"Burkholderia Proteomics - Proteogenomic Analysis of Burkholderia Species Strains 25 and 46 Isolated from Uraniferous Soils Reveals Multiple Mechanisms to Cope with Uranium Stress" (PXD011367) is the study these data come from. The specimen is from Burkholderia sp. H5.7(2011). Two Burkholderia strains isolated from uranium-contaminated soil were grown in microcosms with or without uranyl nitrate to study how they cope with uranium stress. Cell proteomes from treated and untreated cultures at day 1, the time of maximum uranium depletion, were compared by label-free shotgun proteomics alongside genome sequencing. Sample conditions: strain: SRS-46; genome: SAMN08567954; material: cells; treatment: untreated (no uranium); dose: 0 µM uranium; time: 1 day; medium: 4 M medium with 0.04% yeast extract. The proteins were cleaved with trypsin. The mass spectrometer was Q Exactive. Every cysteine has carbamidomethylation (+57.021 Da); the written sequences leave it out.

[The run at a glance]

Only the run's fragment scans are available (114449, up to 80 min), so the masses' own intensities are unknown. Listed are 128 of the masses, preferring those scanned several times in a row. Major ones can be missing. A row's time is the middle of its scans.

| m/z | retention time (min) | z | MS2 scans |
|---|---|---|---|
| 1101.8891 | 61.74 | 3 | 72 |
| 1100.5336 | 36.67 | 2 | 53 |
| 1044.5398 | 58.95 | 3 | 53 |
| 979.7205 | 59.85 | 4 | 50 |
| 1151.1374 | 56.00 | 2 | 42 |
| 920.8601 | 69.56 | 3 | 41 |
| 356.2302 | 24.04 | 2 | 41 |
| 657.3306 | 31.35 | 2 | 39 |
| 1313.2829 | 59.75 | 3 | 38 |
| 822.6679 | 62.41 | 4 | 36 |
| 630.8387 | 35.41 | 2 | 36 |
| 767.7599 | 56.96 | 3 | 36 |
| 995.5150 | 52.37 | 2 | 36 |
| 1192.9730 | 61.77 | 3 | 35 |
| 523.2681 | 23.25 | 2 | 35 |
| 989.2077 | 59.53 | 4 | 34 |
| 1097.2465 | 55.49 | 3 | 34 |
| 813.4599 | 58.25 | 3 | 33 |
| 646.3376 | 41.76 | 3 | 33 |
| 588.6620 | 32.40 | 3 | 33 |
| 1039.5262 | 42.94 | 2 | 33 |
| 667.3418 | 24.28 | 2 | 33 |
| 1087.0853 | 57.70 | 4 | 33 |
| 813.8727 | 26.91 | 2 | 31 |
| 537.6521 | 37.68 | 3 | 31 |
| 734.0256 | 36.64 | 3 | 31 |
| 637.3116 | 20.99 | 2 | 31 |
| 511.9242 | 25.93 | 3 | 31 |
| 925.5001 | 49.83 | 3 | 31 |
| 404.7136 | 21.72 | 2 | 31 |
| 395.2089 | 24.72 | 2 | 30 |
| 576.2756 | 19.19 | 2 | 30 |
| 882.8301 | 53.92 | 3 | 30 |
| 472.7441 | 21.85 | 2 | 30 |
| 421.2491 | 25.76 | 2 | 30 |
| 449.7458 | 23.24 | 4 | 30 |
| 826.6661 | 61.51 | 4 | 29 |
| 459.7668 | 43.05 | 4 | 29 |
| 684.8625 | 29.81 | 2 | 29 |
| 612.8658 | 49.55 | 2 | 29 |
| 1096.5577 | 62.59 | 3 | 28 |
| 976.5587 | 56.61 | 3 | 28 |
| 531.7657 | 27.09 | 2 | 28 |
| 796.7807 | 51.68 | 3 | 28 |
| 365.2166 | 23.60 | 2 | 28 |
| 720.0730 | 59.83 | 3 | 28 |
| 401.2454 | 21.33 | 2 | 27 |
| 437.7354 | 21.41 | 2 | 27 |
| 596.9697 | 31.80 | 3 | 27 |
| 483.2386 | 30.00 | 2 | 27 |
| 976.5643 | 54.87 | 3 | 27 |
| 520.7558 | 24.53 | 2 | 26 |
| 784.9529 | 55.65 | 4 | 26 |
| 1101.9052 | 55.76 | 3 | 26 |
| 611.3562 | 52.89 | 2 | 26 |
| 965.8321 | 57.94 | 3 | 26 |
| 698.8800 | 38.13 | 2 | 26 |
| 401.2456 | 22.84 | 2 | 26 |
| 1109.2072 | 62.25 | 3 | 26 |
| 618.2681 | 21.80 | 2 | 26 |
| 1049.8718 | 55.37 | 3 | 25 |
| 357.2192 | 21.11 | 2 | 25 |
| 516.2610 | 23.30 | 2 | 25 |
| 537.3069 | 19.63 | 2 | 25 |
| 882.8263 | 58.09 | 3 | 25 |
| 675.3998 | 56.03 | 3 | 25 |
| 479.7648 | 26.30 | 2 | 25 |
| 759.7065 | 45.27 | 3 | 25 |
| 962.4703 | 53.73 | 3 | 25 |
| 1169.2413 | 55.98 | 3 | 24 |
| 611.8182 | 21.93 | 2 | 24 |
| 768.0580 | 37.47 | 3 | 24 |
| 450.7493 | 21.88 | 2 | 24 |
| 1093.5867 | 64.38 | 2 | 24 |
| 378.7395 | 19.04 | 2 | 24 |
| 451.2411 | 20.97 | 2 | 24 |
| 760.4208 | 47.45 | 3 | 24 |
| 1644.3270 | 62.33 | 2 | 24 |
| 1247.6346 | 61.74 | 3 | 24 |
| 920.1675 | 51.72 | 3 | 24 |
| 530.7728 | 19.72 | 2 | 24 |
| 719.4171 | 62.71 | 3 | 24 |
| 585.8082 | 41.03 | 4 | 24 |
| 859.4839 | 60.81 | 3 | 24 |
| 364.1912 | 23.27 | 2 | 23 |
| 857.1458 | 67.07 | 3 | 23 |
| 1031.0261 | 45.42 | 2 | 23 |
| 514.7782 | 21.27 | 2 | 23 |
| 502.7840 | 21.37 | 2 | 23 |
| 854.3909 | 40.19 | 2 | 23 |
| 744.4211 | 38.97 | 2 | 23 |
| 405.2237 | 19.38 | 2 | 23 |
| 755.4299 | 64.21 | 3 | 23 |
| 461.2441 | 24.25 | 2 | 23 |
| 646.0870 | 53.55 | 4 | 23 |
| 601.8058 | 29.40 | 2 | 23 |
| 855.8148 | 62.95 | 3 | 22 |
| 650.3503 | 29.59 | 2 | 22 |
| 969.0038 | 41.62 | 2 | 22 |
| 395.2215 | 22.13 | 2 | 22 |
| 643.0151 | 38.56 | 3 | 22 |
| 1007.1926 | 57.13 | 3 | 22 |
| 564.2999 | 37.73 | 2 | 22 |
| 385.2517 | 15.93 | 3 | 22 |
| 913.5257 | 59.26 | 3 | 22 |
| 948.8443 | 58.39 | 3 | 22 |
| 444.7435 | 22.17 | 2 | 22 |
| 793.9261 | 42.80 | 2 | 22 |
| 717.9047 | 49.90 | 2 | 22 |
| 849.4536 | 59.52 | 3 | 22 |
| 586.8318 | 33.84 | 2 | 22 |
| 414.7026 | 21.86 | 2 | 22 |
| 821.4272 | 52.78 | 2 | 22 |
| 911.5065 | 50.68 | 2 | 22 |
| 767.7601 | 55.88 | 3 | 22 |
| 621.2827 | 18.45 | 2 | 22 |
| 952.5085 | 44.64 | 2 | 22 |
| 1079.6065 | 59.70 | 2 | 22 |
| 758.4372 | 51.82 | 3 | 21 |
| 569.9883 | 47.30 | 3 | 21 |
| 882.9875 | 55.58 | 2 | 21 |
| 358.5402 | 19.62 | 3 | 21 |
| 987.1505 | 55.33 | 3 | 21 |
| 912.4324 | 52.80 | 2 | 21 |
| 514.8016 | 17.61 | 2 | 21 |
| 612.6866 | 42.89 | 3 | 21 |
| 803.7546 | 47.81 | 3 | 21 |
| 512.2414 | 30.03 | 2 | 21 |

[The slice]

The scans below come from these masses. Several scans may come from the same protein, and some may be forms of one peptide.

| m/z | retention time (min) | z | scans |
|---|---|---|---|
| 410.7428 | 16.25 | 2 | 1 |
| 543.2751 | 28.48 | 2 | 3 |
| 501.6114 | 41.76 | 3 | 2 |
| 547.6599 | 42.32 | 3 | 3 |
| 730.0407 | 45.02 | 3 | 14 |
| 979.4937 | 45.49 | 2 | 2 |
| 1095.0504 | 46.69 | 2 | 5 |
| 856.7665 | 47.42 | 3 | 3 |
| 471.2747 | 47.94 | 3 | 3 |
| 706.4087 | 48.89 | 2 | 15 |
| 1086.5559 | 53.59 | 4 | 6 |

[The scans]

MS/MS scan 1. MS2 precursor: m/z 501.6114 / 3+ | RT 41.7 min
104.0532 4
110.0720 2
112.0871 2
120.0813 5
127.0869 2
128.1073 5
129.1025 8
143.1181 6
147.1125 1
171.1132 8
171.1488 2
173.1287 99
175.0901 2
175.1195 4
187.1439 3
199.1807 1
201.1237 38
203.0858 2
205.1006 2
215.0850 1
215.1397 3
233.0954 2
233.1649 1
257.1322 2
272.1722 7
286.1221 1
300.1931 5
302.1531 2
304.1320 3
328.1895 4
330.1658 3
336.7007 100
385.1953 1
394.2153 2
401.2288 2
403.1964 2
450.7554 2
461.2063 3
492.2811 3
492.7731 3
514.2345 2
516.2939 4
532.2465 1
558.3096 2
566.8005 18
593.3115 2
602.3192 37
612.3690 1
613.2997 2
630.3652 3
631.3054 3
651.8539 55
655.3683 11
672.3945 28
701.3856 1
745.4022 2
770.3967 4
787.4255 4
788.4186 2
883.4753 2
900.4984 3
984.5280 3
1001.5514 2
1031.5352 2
Annotated peaks:
y1 +R	175.1195
y2 +P	272.1722
y5 +PFR	672.3945
y5++	336.7007
y6 +D	787.4255
y6++	394.2153
y7 +L	900.4984
y7++	450.7554
y8 +T	1001.5514
y9++ +M	566.8005
y10++ +A	602.3192
y11++ +V	651.8539
y12++ +V	701.3856
b2 +TV	201.1237
b3 +V	300.1931
y4-NH3	558.3096
y5-NH3	655.3683
y5-NH3++	328.1895
y6-NH3	770.3967
y7-NH3	883.4753
y8-NH3	984.5280
y8-H2O++	492.2811
y8-NH3++	492.7731
y10-H2O++	593.3115
a2	173.1287
VA-CO internal	143.1181
VA internal	171.1132
AM-CO internal	175.0901
TL-CO internal	187.1439
AM internal	203.0858
MT-CO internal	205.1006
MT-H2O internal	215.0850
TL internal	215.1397
MT internal	233.0954
AMT-H2O internal	286.1221
VAM internal	302.1531
AMT internal	304.1320
TLD internal	330.1658
PFR internal	401.2288
MTLD internal	461.2063
Imm-M	104.0532
Imm-R-NH3	112.0871
Imm-F	120.0813
Peptide call: TVVAMTLDPFRPR
Confidence: 0.99
Also possible: none
Protein: Beta-ketoacyl-[acyl-carrier-protein] synthase III N-terminal domain-containing protein (BGV66_06745, A0ABD6Q814, Burkholderia ubonensis)

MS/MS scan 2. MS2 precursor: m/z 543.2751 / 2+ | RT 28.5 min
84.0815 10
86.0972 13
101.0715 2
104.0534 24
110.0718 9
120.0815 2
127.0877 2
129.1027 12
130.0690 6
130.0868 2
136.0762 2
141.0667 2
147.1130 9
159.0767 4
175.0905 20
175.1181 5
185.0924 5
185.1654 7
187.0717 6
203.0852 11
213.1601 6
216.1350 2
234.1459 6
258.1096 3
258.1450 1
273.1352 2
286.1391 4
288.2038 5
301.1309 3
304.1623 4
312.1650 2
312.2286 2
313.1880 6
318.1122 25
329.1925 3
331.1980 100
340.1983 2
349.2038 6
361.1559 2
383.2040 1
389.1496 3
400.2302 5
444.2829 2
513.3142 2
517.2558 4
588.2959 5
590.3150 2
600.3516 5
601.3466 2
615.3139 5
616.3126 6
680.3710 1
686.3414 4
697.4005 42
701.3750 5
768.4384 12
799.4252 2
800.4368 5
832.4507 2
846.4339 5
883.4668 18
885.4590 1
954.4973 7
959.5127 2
Annotated peaks:
y1 +R	175.1181
y3 +GP	329.1925
y4 +A	400.2302
y5 +I	513.3142
y6 +S	600.3516
y7 +P	697.4005
y7++	349.2038
y8 +A	768.4384
y9 +D	883.4668
y10 +A	954.4973
b2 +MA	203.0852
b3 +D	318.1122
b4 +A	389.1496
y3-NH3	312.1650
y4-NH3	383.2040
y7-NH3	680.3710
y7-H2O++	340.1983
a2	175.0905
a4	361.1559
AD-CO internal	159.0767
PS internal	185.0924
AD internal	187.0717
ADA internal	258.1096
Imm-L/I	86.0972
Imm-M	104.0534
Peptide call: MADAPSIAGPR
Confidence: 0.99
Also possible: none
Protein: a variant or close relative of Beta-ketoacyl-[acyl-carrier-protein] synthase III N-terminal domain-containing protein (BGV66_06745, A0ABD6Q814, Burkholderia ubonensis)

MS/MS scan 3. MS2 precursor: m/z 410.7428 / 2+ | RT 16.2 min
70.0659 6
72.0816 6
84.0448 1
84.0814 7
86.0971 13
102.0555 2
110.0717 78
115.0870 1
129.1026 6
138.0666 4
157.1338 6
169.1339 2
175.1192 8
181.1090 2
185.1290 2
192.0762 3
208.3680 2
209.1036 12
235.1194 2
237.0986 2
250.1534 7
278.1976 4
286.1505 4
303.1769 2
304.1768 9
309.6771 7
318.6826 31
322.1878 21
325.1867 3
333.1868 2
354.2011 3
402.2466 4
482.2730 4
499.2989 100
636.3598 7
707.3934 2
Annotated peaks:
y1 +R	175.1192
y2 +Q	303.1769
y3 +V	402.2466
y4 +P	499.2989
y4++	250.1534
y5 +H	636.3598
y5++	318.6826
y6 +A	707.3934
y6++	354.2011
b2 +LA	185.1290
b3 +H	322.1878
y2-NH3	286.1505
y4-NH3	482.2730
b3-H2O	304.1768
a2	157.1338
AH-CO internal	181.1090
AH internal	209.1036
HP internal	235.1194
PVQ internal	325.1867
Imm-P	70.0659
Imm-V	72.0816
Imm-Q-NH3	84.0448
Imm-L/I	86.0971
Imm-H	110.0717
Peptide call: LAHPVQR
Confidence: 0.99
Also possible: none
Protein: Beta-ketoacyl-[acyl-carrier-protein] synthase III N-terminal domain-containing protein (BGV66_06745, A0ABD6Q814, Burkholderia ubonensis)

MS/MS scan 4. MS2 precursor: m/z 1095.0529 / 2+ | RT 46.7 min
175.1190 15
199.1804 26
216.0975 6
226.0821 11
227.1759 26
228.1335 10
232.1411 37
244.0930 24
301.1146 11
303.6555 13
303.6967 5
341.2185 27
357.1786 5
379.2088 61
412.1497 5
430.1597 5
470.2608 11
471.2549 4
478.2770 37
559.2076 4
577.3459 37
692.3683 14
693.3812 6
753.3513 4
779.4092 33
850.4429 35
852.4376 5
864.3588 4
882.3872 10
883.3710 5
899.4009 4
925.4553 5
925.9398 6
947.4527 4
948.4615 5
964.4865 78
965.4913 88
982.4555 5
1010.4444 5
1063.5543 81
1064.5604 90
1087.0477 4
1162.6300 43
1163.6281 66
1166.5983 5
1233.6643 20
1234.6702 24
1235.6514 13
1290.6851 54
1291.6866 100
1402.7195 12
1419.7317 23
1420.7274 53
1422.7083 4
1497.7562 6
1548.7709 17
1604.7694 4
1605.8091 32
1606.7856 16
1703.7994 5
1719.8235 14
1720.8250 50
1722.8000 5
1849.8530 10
Annotated peaks:
y1 +R	175.1190
y2 +G	232.1411
y3 +F	379.2088
y4 +V	478.2770
y5 +V	577.3459
y6 +D	692.3683
y7 +S	779.4092
y8 +A	850.4429
y9 +N	964.4865
y10 +V	1063.5543
y11 +V	1162.6300
y12 +A	1233.6643
y13 +G	1290.6851
y14 +E	1419.7317
y15 +Q(+0.98)	1548.7709
y17 +NG	1719.8235
b2 +LL	227.1759
b3 +N	341.2185
b4 +E	470.2608
b8	899.4009
y9-NH3	947.4527
b7-NH3	753.3513
b8-NH3	882.3872
b10-NH3	1010.4444
a2	199.1804
NE-CO internal	216.0975
NE-H2O internal	226.0821
LN internal	228.1335
NE internal	244.0930
ENG internal	301.1146
LNE internal	357.1786
ENGQ(+0.98) internal	430.1597
y9-NH3 M+1	948.4615
y9 M+1	965.4913
y10 M+1	1064.5604
y12 M+1	1234.6702
Peptide call: LLNENGQ(+0.98)EGAVVNASDVVFGR
Confidence: 0.80
Also possible: LLNEN(+0.98)GQEGAVVNASDVVFGR, 0.15
The site of the modification is ambiguous.
Protein: Large ribosomal subunit protein uL4 (rplD, A0A095FSX4, Burkholderia cepacia)

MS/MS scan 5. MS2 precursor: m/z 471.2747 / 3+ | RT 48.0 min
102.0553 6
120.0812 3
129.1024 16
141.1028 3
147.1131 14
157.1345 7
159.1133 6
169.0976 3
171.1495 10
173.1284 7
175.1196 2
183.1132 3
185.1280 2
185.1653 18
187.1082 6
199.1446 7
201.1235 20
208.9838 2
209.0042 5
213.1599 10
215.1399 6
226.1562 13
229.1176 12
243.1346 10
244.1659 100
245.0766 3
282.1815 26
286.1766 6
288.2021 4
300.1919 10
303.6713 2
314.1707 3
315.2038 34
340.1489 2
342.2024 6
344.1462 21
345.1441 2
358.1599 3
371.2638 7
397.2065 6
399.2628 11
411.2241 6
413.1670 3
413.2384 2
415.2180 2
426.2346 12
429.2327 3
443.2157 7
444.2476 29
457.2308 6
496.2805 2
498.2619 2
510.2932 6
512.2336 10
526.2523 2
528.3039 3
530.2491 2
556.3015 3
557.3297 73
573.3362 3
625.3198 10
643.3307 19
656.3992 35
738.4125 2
Annotated peaks:
y1 +K	147.1131
y2 +P	244.1659
y3 +A	315.2038
y4 +E	444.2476
y5 +L	557.3297
y6 +V	656.3992
b2 +LS	201.1235
b3 +V	300.1919
b4 +V	399.2628
b5 +E	528.3039
b6 +D	643.3307
y1-H2O	129.1024
y2-H2O	226.1562
y4-H2O	426.2346
b2-H2O	183.1132
b3-H2O	282.1815
b5-H2O	510.2932
b6-H2O	625.3198
b7-H2O	738.4125
a2	173.1284
a4	371.2638
AP-CO internal	141.1028
SV-CO internal	159.1133
AP internal	169.0976
VV-CO internal	171.1495
IV-CO internal	185.1653
SV internal	187.1082
VV internal	199.1446
IV internal	213.1599
LE-CO internal	215.1399
VE internal	229.1176
LE internal	243.1346
ED internal	245.0766
SVV internal	286.1766
LEA internal	314.1707
EDI-H2O internal	340.1489
VLE internal	342.2024
VED internal	344.1462
EDI internal	358.1599
LEAP internal	411.2241
VLEA internal	413.2384
SVVE internal	415.2180
VVED internal	443.2157
VEDI internal	457.2308
Imm-E	102.0553
Peptide call: LSVVEDIVLEAPK
Confidence: 0.99
Also possible: none
Protein: a variant or close relative of Large ribosomal subunit protein uL4 (rplD, A0A095FSX4, Burkholderia cepacia)

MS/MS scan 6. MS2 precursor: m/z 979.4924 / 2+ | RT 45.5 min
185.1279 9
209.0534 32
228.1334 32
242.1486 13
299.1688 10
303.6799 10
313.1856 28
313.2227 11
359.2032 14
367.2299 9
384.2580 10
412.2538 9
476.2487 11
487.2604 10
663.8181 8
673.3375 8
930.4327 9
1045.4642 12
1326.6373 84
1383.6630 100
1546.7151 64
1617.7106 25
Annotated peaks: nothing assigned
Peptide call: no peptide assigned

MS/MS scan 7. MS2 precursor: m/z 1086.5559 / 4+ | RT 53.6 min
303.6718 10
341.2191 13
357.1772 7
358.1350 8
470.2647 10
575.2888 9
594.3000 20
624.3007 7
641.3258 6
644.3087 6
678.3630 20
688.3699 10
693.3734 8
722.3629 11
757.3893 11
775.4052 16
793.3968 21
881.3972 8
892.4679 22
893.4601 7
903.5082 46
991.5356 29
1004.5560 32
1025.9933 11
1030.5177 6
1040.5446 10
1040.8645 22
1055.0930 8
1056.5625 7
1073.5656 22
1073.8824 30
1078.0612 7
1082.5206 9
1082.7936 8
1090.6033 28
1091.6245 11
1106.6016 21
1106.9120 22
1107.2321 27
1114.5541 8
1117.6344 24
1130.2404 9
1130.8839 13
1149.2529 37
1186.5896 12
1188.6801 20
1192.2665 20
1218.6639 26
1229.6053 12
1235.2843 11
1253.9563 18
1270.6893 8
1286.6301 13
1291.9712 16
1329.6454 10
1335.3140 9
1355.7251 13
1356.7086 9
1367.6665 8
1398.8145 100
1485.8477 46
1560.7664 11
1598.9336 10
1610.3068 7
Annotated peaks:
y6	722.3629
y7 +A	793.3968
y8 +V	892.4679
y9 +V	991.5356
y10 +V	1090.6033
y11 +Q	1218.6639
y12 +H	1355.7251
y12++	678.3630
y28+++	1040.5446
y29+++ +V	1073.5656
y31+++ +AV	1130.2404
y32+++ +G	1149.2529
y33+++ +E	1192.2665
y35+++ +GQ	1253.9563
y36+++ +N	1291.9712
b3 +LLN	341.2191
b4 +E	470.2647
b6 +NG	641.3258
b6-NH3	624.3007
b8-NH3	881.3972
LNE internal	357.1772
NEN internal	358.1350
Peptide call: LLNENGQEGAVVNASDVVFGRDYNEALIHQVVVAYQANAR
Confidence: 0.90
Also possible: none
Protein: Large ribosomal subunit protein uL4 (rplD, A0A095FSX4, Burkholderia cepacia)

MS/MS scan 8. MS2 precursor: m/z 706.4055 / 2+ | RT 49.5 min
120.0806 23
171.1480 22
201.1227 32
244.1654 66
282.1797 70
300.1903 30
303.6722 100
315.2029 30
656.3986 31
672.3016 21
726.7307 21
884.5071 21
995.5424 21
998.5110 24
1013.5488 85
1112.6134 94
The same neutral mass as scan 5, in a different charge state. The peaks in common include that scan's b2, b3, y2, y3 and y6.
Annotated peaks:
y2 +PK	244.1654
y3 +A	315.2029
y6 +VLE	656.3986
y8 +DI	884.5071
y9 +E	1013.5488
y10 +V	1112.6134
b2 +LS	201.1227
b3 +V	300.1903
y9-H2O	995.5424
b3-H2O	282.1797
Peptide call: LSVVEDIVLEAPK
Confidence: 0.99
Also possible: none
Protein: a variant or close relative of Large ribosomal subunit protein uL4 (rplD, A0A095FSX4, Burkholderia cepacia)

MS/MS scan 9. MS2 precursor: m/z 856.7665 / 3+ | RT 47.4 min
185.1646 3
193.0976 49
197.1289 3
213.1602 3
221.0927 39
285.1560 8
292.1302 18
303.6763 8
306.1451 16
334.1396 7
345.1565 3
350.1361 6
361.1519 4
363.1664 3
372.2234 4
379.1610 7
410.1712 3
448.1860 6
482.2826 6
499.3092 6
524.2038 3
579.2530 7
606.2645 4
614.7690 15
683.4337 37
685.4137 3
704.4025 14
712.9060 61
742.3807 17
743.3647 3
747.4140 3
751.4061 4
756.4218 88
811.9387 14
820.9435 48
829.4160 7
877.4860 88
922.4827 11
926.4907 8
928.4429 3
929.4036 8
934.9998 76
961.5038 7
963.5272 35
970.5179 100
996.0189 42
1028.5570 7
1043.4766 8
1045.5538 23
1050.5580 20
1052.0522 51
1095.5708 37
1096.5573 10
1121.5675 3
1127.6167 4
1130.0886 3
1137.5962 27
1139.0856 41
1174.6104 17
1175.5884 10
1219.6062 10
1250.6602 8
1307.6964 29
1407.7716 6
Annotated peaks:
y4	499.3092
y6 +AL	683.4337
y13++	712.9060
y14++ +S	756.4218
y15++ +E	820.9435
y16++ +L	877.4860
y17++ +D	934.9998
y18++ +A	970.5179
y19++ +Y	1052.0522
y20++ +S	1095.5708
y21++ +S	1139.0856
y22++ +A	1174.6104
b2 +GY	221.0927
b3 +A	292.1302
b4 +S	379.1610
y4-NH3	482.2826
y13-NH3	1407.7716
y14-H2O++	747.4140
y15-H2O++	811.9387
y17-NH3++	926.4907
b4-H2O	361.1519
b5-H2O	448.1860
a2	193.0976
YAD internal	350.1361
Peptide call: GYASSYADLESPPFATLDALPARR
Confidence: 0.99
Also possible: none
Protein: Beta-ketoacyl-[acyl-carrier-protein] synthase III N-terminal domain-containing protein (BGV66_06745, A0ABD6Q814, Burkholderia ubonensis)

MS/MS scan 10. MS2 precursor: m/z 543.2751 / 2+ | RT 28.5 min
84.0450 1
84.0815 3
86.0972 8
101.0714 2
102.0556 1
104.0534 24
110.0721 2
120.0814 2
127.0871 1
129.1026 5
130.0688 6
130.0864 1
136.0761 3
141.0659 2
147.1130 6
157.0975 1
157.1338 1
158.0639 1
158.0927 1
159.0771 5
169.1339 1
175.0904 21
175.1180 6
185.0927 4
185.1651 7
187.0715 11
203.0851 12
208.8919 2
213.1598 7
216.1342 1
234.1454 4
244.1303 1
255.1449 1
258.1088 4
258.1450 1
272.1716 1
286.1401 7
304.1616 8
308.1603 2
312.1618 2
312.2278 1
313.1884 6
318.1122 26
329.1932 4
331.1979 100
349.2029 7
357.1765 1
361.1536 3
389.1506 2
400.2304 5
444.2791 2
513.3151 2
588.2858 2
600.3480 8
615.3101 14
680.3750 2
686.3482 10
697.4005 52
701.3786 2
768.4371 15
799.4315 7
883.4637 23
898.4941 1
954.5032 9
Same precursor as scan 2 and at about the same time. Shared peaks include that scan's y4, y5, y6, y7, y7++, y8, y9 and y10.
Annotated peaks:
y1 +R	175.1180
y2 +P	272.1716
y3 +G	329.1932
y4 +A	400.2304
y5 +I	513.3151
y6 +S	600.3480
y7 +P	697.4005
y7++	349.2029
y8 +A	768.4371
y9 +D	883.4637
y10 +A	954.5032
b2 +MA	203.0851
b3 +D	318.1122
b4 +A	389.1506
y1-NH3	158.0927
y2-NH3	255.1449
y7-NH3	680.3750
a2	175.0904
a4	361.1536
PS-CO internal	157.0975
AD-CO internal	159.0771
PS internal	185.0927
AD internal	187.0715
ADA internal	258.1088
Imm-L/I	86.0972
Imm-M	104.0534
Peptide call: MADAPSIAGPR
Confidence: 0.99
Also possible: none
Protein: a variant or close relative of Beta-ketoacyl-[acyl-carrier-protein] synthase III N-terminal domain-containing protein (BGV66_06745, A0ABD6Q814, Burkholderia ubonensis)

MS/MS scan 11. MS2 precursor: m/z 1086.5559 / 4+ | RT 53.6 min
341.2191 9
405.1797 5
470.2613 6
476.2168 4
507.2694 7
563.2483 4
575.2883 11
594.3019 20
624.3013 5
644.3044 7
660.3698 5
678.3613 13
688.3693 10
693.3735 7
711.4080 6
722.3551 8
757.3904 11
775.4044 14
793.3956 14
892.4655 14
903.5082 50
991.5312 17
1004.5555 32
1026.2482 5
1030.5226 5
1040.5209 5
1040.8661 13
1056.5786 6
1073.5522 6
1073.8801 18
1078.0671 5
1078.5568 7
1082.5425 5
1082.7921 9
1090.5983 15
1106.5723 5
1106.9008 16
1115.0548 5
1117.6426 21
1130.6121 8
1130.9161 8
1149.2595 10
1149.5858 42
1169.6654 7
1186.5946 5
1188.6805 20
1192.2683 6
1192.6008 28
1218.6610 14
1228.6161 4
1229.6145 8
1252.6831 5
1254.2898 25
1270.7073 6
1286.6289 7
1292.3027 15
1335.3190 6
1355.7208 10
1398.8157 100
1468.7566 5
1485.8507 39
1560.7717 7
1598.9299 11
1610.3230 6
The same precursor as scan 7 and at about the same time. Recurring here: scan 7's y10, y11, y12, y12++, y28+++, y29+++, y32+++ and y33+++.
Annotated peaks:
y6	722.3551
y7 +A	793.3956
y8 +V	892.4655
y9 +V	991.5312
y10 +V	1090.5983
y11 +Q	1218.6610
y12 +H	1355.7208
y12++	678.3613
y28+++	1040.5209
y29+++ +V	1073.5522
y30+++ +V	1106.5723
y32+++ +GA	1149.2595
y33+++ +E	1192.2683
b3 +LLN	341.2191
b4 +E	470.2613
y19-H2O++	1078.5568
b6-NH3	624.3013
y29+++ M+1	1073.8801
y30+++ M+1	1106.9008
Peptide call: LLNENGQEGAVVNASDVVFGRDYNEALIHQVVVAYQANAR
Confidence: 0.90
Also possible: none
Protein: Large ribosomal subunit protein uL4 (rplD, A0A095FSX4, Burkholderia cepacia)

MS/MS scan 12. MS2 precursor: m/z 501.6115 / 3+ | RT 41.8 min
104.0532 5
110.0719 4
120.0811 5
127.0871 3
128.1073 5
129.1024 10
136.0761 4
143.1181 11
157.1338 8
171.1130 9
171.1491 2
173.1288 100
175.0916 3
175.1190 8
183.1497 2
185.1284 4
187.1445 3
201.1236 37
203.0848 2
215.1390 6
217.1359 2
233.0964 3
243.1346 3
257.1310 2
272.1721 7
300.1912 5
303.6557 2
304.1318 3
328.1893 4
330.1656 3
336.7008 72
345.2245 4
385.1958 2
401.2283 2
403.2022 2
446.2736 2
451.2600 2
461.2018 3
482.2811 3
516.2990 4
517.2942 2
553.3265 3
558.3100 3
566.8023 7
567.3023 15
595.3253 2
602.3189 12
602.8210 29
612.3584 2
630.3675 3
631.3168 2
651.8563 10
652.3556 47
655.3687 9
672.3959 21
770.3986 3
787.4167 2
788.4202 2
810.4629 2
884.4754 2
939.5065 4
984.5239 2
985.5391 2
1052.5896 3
The same precursor as scan 1 and at about the same time. Shared peaks include scan 1's y1, y2, y5, y5++, y6, y9++, y10++ and y11++.
Annotated peaks:
y1 +R	175.1190
y2 +P	272.1721
y5 +PFR	672.3959
y5++	336.7008
y6 +D	787.4167
y9++ +MTL	566.8023
y10++ +A	602.3189
y11++ +V	651.8563
b2 +TV	201.1236
b3 +V	300.1912
y4-NH3	558.3100
y5-NH3	655.3687
y5-NH3++	328.1893
y6-NH3	770.3986
y8-NH3	984.5239
a2	173.1288
VA-CO internal	143.1181
VA internal	171.1130
AM-CO internal	175.0916
TL-CO internal	187.1445
AM internal	203.0848
TL internal	215.1390
MT internal	233.0964
AMT internal	304.1318
TLD internal	330.1656
PFR internal	401.2283
VAMT internal	403.2022
Imm-M	104.0532
Imm-F	120.0811
Peptide call: TVVAMTLDPFRPR
Confidence: 0.99
Also possible: none
Protein: Beta-ketoacyl-[acyl-carrier-protein] synthase III N-terminal domain-containing protein (BGV66_06745, A0ABD6Q814, Burkholderia ubonensis)

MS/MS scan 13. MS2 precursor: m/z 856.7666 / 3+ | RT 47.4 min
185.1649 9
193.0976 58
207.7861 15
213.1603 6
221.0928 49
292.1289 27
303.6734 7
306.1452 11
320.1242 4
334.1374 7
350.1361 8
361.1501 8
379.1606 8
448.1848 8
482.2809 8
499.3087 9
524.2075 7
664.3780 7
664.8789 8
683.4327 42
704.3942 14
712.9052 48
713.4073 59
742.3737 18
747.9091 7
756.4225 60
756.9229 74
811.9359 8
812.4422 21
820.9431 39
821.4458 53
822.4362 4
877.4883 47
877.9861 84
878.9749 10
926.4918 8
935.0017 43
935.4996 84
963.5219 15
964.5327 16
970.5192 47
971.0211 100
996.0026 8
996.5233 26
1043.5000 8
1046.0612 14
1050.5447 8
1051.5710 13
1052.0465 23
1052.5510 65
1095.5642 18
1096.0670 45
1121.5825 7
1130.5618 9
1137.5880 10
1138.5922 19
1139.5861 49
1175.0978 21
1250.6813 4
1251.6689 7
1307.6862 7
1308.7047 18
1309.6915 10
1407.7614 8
The same precursor as scan 9 and at about the same time. The peaks in common include scan 9's y13++, y14++, y15++, y16++, y17++, y18++, y19++ and y20++.
Annotated peaks:
y4	499.3087
y6 +AL	683.4327
y12++	664.3780
y13++ +P	712.9052
y14++ +S	756.4225
y15++ +E	820.9431
y16++ +L	877.4883
y17++ +D	935.0017
y18++ +A	970.5192
y19++ +Y	1052.0465
y20++ +S	1095.5642
b2 +GY	221.0928
b3 +A	292.1289
b4 +S	379.1606
y4-NH3	482.2809
y13-NH3	1407.7614
y13-NH3++	704.3942
y14-NH3++	747.9091
y15-H2O++	811.9359
y17-NH3++	926.4918
y21-NH3++	1130.5618
b4-H2O	361.1501
b5-H2O	448.1848
a2	193.0976
YAD internal	350.1361
y12++ M+1	664.8789
y13++ M+1	713.4073
y14++ M+1	756.9229
y15++ M+1	821.4458
y16++ M+1	877.9861
y17++ M+1	935.4996
y18++ M+1	971.0211
y20++ M+1	1096.0670
Peptide call: GYASSYADLESPPFATLDALPARR
Confidence: 0.99
Also possible: none
Protein: Beta-ketoacyl-[acyl-carrier-protein] synthase III N-terminal domain-containing protein (BGV66_06745, A0ABD6Q814, Burkholderia ubonensis)

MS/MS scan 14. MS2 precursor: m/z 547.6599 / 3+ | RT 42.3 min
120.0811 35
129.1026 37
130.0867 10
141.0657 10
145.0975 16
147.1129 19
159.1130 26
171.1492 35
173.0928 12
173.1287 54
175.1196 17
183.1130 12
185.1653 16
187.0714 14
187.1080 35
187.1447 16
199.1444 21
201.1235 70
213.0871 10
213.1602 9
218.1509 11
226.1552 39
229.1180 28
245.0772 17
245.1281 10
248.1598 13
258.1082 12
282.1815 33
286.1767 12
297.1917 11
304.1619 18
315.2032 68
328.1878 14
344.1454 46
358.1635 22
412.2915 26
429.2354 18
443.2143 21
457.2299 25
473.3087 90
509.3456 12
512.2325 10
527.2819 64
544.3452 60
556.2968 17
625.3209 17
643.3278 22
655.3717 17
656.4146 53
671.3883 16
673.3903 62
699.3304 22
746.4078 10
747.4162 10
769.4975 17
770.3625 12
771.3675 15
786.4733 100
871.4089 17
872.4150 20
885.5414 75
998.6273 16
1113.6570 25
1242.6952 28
Relative to scan 5, this peptide measures about 229.16 Da heavier. The peaks in common include that scan's b2, b6 and y1. Moved by the same mass: that scan's y4 to 673.3903 (y6 here), y5 to 786.4733 (y7 here), y6 to 885.5414 (y8 here).
Annotated peaks:
y1 +K	147.1129
y2 +T	248.1598
y4 +PK	473.3087
y5 +A	544.3452
y6 +E	673.3903
y7 +L	786.4733
y8 +V	885.5414
y9 +I	998.6273
y10 +D	1113.6570
y11 +E	1242.6952
y12++ +V	671.3883
b2 +LS	201.1235
b6	643.3278
y1-H2O	129.1026
y1-NH3	130.0867
y6-H2O	655.3717
b2-H2O	183.1130
b3-H2O	282.1815
b6-H2O	625.3209
a2	173.1287
SV-CO internal	159.1130
VV-CO internal	171.1492
IV-CO internal	185.1653
SV internal	187.1080
VV internal	199.1444
IV internal	213.1602
PK internal	226.1552
VE internal	229.1180
ED internal	245.0772
SVV internal	286.1767
APK internal	297.1917
VVE internal	328.1878
VED internal	344.1454
EDI internal	358.1635
VVED internal	443.2143
VEDI internal	457.2299
Peptide call: LSVVEDIVLEAPKTK
Confidence: 0.90
Also possible: none
Protein: a variant or close relative of Large ribosomal subunit protein uL4 (rplD, A0A095FSX4, Burkholderia cepacia)
Apparently also in the isolation window: KGLIPFITAGDPDPAK (3+, m/z 547.31): y2 218.1509, y3 315.2032, b4 412.2915, b5 509.3456, y5 527.2819, b6 656.4146, y7 699.3304, b7 769.4975

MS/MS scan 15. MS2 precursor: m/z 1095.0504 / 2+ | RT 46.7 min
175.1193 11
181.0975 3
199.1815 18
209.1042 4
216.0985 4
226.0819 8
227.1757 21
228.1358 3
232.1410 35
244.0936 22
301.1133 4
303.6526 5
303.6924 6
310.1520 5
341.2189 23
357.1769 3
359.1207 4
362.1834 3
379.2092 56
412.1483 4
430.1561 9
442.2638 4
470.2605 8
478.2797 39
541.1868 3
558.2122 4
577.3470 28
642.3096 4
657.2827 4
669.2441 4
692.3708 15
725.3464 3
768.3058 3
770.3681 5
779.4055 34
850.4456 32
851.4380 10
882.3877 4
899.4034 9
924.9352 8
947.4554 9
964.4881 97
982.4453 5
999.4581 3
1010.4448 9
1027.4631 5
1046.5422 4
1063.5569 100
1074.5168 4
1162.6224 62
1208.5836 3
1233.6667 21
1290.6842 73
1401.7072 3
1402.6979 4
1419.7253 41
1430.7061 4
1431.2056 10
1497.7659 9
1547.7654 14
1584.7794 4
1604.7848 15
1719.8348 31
Annotated peaks:
y1 +R	175.1193
y2 +G	232.1410
y3 +F	379.2092
y4 +V	478.2797
y5 +V	577.3470
y6 +D	692.3708
y7 +S	779.4055
y8 +A	850.4456
y9 +N	964.4881
y10 +V	1063.5569
y11 +V	1162.6224
y12 +A	1233.6667
y13 +G	1290.6842
y14 +E	1419.7253
y15 +Q	1547.7654
y16 +G	1604.7848
y17 +N(+0.98)	1719.8348
y18++ +E	924.9352
b2 +LL	227.1757
b3 +N	341.2189
b4 +E	470.2605
b6 +N(+0.98)G	642.3096
b7 +Q	770.3681
b8 +E	899.4034
b10 +GA	1027.4631
y3-NH3	362.1834
y9-NH3	947.4554
y14-H2O	1401.7072
y14-NH3	1402.6979
b8-NH3	882.3877
b10-NH3	1010.4448
b12-NH3	1208.5836
a2	199.1815
a4	442.2638
NE-CO internal	216.0985
NE-H2O internal	226.0819
LN internal	228.1358
NE internal	244.0936
N(+0.98)GQ internal	301.1133
LNE internal	357.1769
NEN(+0.98) internal	359.1207
EN(+0.98)GQ internal	430.1561
Peptide call: LLNEN(+0.98)GQEGAVVNASDVVFGR
Confidence: 0.99
Also possible: none
Protein: Large ribosomal subunit protein uL4 (rplD, A0A095FSX4, Burkholderia cepacia)

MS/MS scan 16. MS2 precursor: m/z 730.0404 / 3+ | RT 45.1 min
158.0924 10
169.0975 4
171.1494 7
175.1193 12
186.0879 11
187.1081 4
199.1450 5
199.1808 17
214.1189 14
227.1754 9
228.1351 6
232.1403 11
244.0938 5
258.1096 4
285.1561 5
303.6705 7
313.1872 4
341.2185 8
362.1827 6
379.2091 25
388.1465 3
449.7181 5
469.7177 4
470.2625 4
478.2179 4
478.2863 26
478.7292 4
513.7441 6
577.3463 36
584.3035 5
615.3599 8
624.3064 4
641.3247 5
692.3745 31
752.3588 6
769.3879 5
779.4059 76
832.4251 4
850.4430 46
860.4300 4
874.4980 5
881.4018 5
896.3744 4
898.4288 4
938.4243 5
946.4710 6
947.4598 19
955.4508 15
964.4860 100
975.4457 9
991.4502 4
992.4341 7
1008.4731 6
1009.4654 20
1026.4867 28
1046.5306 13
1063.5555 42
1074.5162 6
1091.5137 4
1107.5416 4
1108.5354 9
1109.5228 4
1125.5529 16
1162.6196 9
Relative to scan 15, the neutral mass is about 0.99 Da lighter. Shared peaks include scan 15's y3, y5, y6, y7, y8, y9, y10 and y11. Moved by the same mass: that scan's b6 to 641.3247, b7 to 769.3879, b8 to 898.4288, b10 to 1026.4867.
Annotated peaks:
y1 +R	175.1193
y2 +G	232.1403
y3 +F	379.2091
y5 +VV	577.3463
y6 +D	692.3745
y7 +S	779.4059
y8 +A	850.4430
y9 +N	964.4860
y10 +V	1063.5555
y11 +V	1162.6196
b2 +LL	227.1754
b3 +N	341.2185
b4 +E	470.2625
b5 +N	584.3035
b6 +G	641.3247
b7 +Q	769.3879
b8 +E	898.4288
b9 +G	955.4508
b10 +A	1026.4867
b11 +V	1125.5529
y1-NH3	158.0924
y3-NH3	362.1827
y8-H2O	832.4251
y9-H2O	946.4710
y9-NH3	947.4598
y10-NH3	1046.5306
b7-NH3	752.3588
b8-NH3	881.4018
b9-NH3	938.4243
b10-H2O	1008.4731
b10-NH3	1009.4654
b11-H2O	1107.5416
b11-NH3	1108.5354
a2	199.1808
VV-CO internal	171.1494
GQ internal	186.0879
VV internal	199.1450
VN internal	214.1189
LN internal	228.1351
NE internal	244.0938
QE internal	258.1096
VNA internal	285.1561
VVN internal	313.1872
NASD internal	388.1465
Peptide call: LLNENGQEGAVVNASDVVFGR
Confidence: 0.99
Also possible: none
Protein: Large ribosomal subunit protein uL4 (rplD, A0A095FSX4, Burkholderia cepacia)

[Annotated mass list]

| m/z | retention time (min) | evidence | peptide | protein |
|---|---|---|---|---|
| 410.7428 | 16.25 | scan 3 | LAHPVQR | Beta-ketoacyl-[acyl-carrier-protein] synthase III N-terminal domain-containing protein (A0ABD6Q814) |
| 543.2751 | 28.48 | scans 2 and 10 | MADAPSIAGPR | a variant or close relative of Beta-ketoacyl-[acyl-carrier-protein] synthase III N-terminal domain-containing protein (A0ABD6Q814) |
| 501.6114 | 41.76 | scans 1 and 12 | TVVAMTLDPFRPR | Beta-ketoacyl-[acyl-carrier-protein] synthase III N-terminal domain-containing protein (A0ABD6Q814) |
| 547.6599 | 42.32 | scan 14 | LSVVEDIVLEAPKTK | a variant or close relative of rplD |
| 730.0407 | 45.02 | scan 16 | LLNENGQEGAVVNASDVVFGR | rplD |
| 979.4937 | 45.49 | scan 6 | not assigned | - |
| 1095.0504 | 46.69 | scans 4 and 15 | LLNEN(+0.98)GQEGAVVNASDVVFGR | rplD |
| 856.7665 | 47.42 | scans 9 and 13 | GYASSYADLESPPFATLDALPARR | Beta-ketoacyl-[acyl-carrier-protein] synthase III N-terminal domain-containing protein (A0ABD6Q814) |
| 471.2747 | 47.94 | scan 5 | LSVVEDIVLEAPK | a variant or close relative of rplD |
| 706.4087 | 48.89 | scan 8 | LSVVEDIVLEAPK | a variant or close relative of rplD |
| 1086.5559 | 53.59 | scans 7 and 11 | LLNENGQEGAVVNASDVVFGRDYNEALIHQVVVAYQANAR | rplD |

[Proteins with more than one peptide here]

- Scans 1, 2, 3, 9, 10, 12 and 13: 4 peptides of Beta-ketoacyl-[acyl-carrier-protein] synthase III N-terminal domain-containing protein (BGV66_06745, A0ABD6Q814, Burkholderia ubonensis) or of its close relatives.
- Scans 4, 5, 7, 8, 11, 14, 15 and 16: 4 peptides of Large ribosomal subunit protein uL4 (rplD, A0A095FSX4, Burkholderia cepacia) or of its close relatives.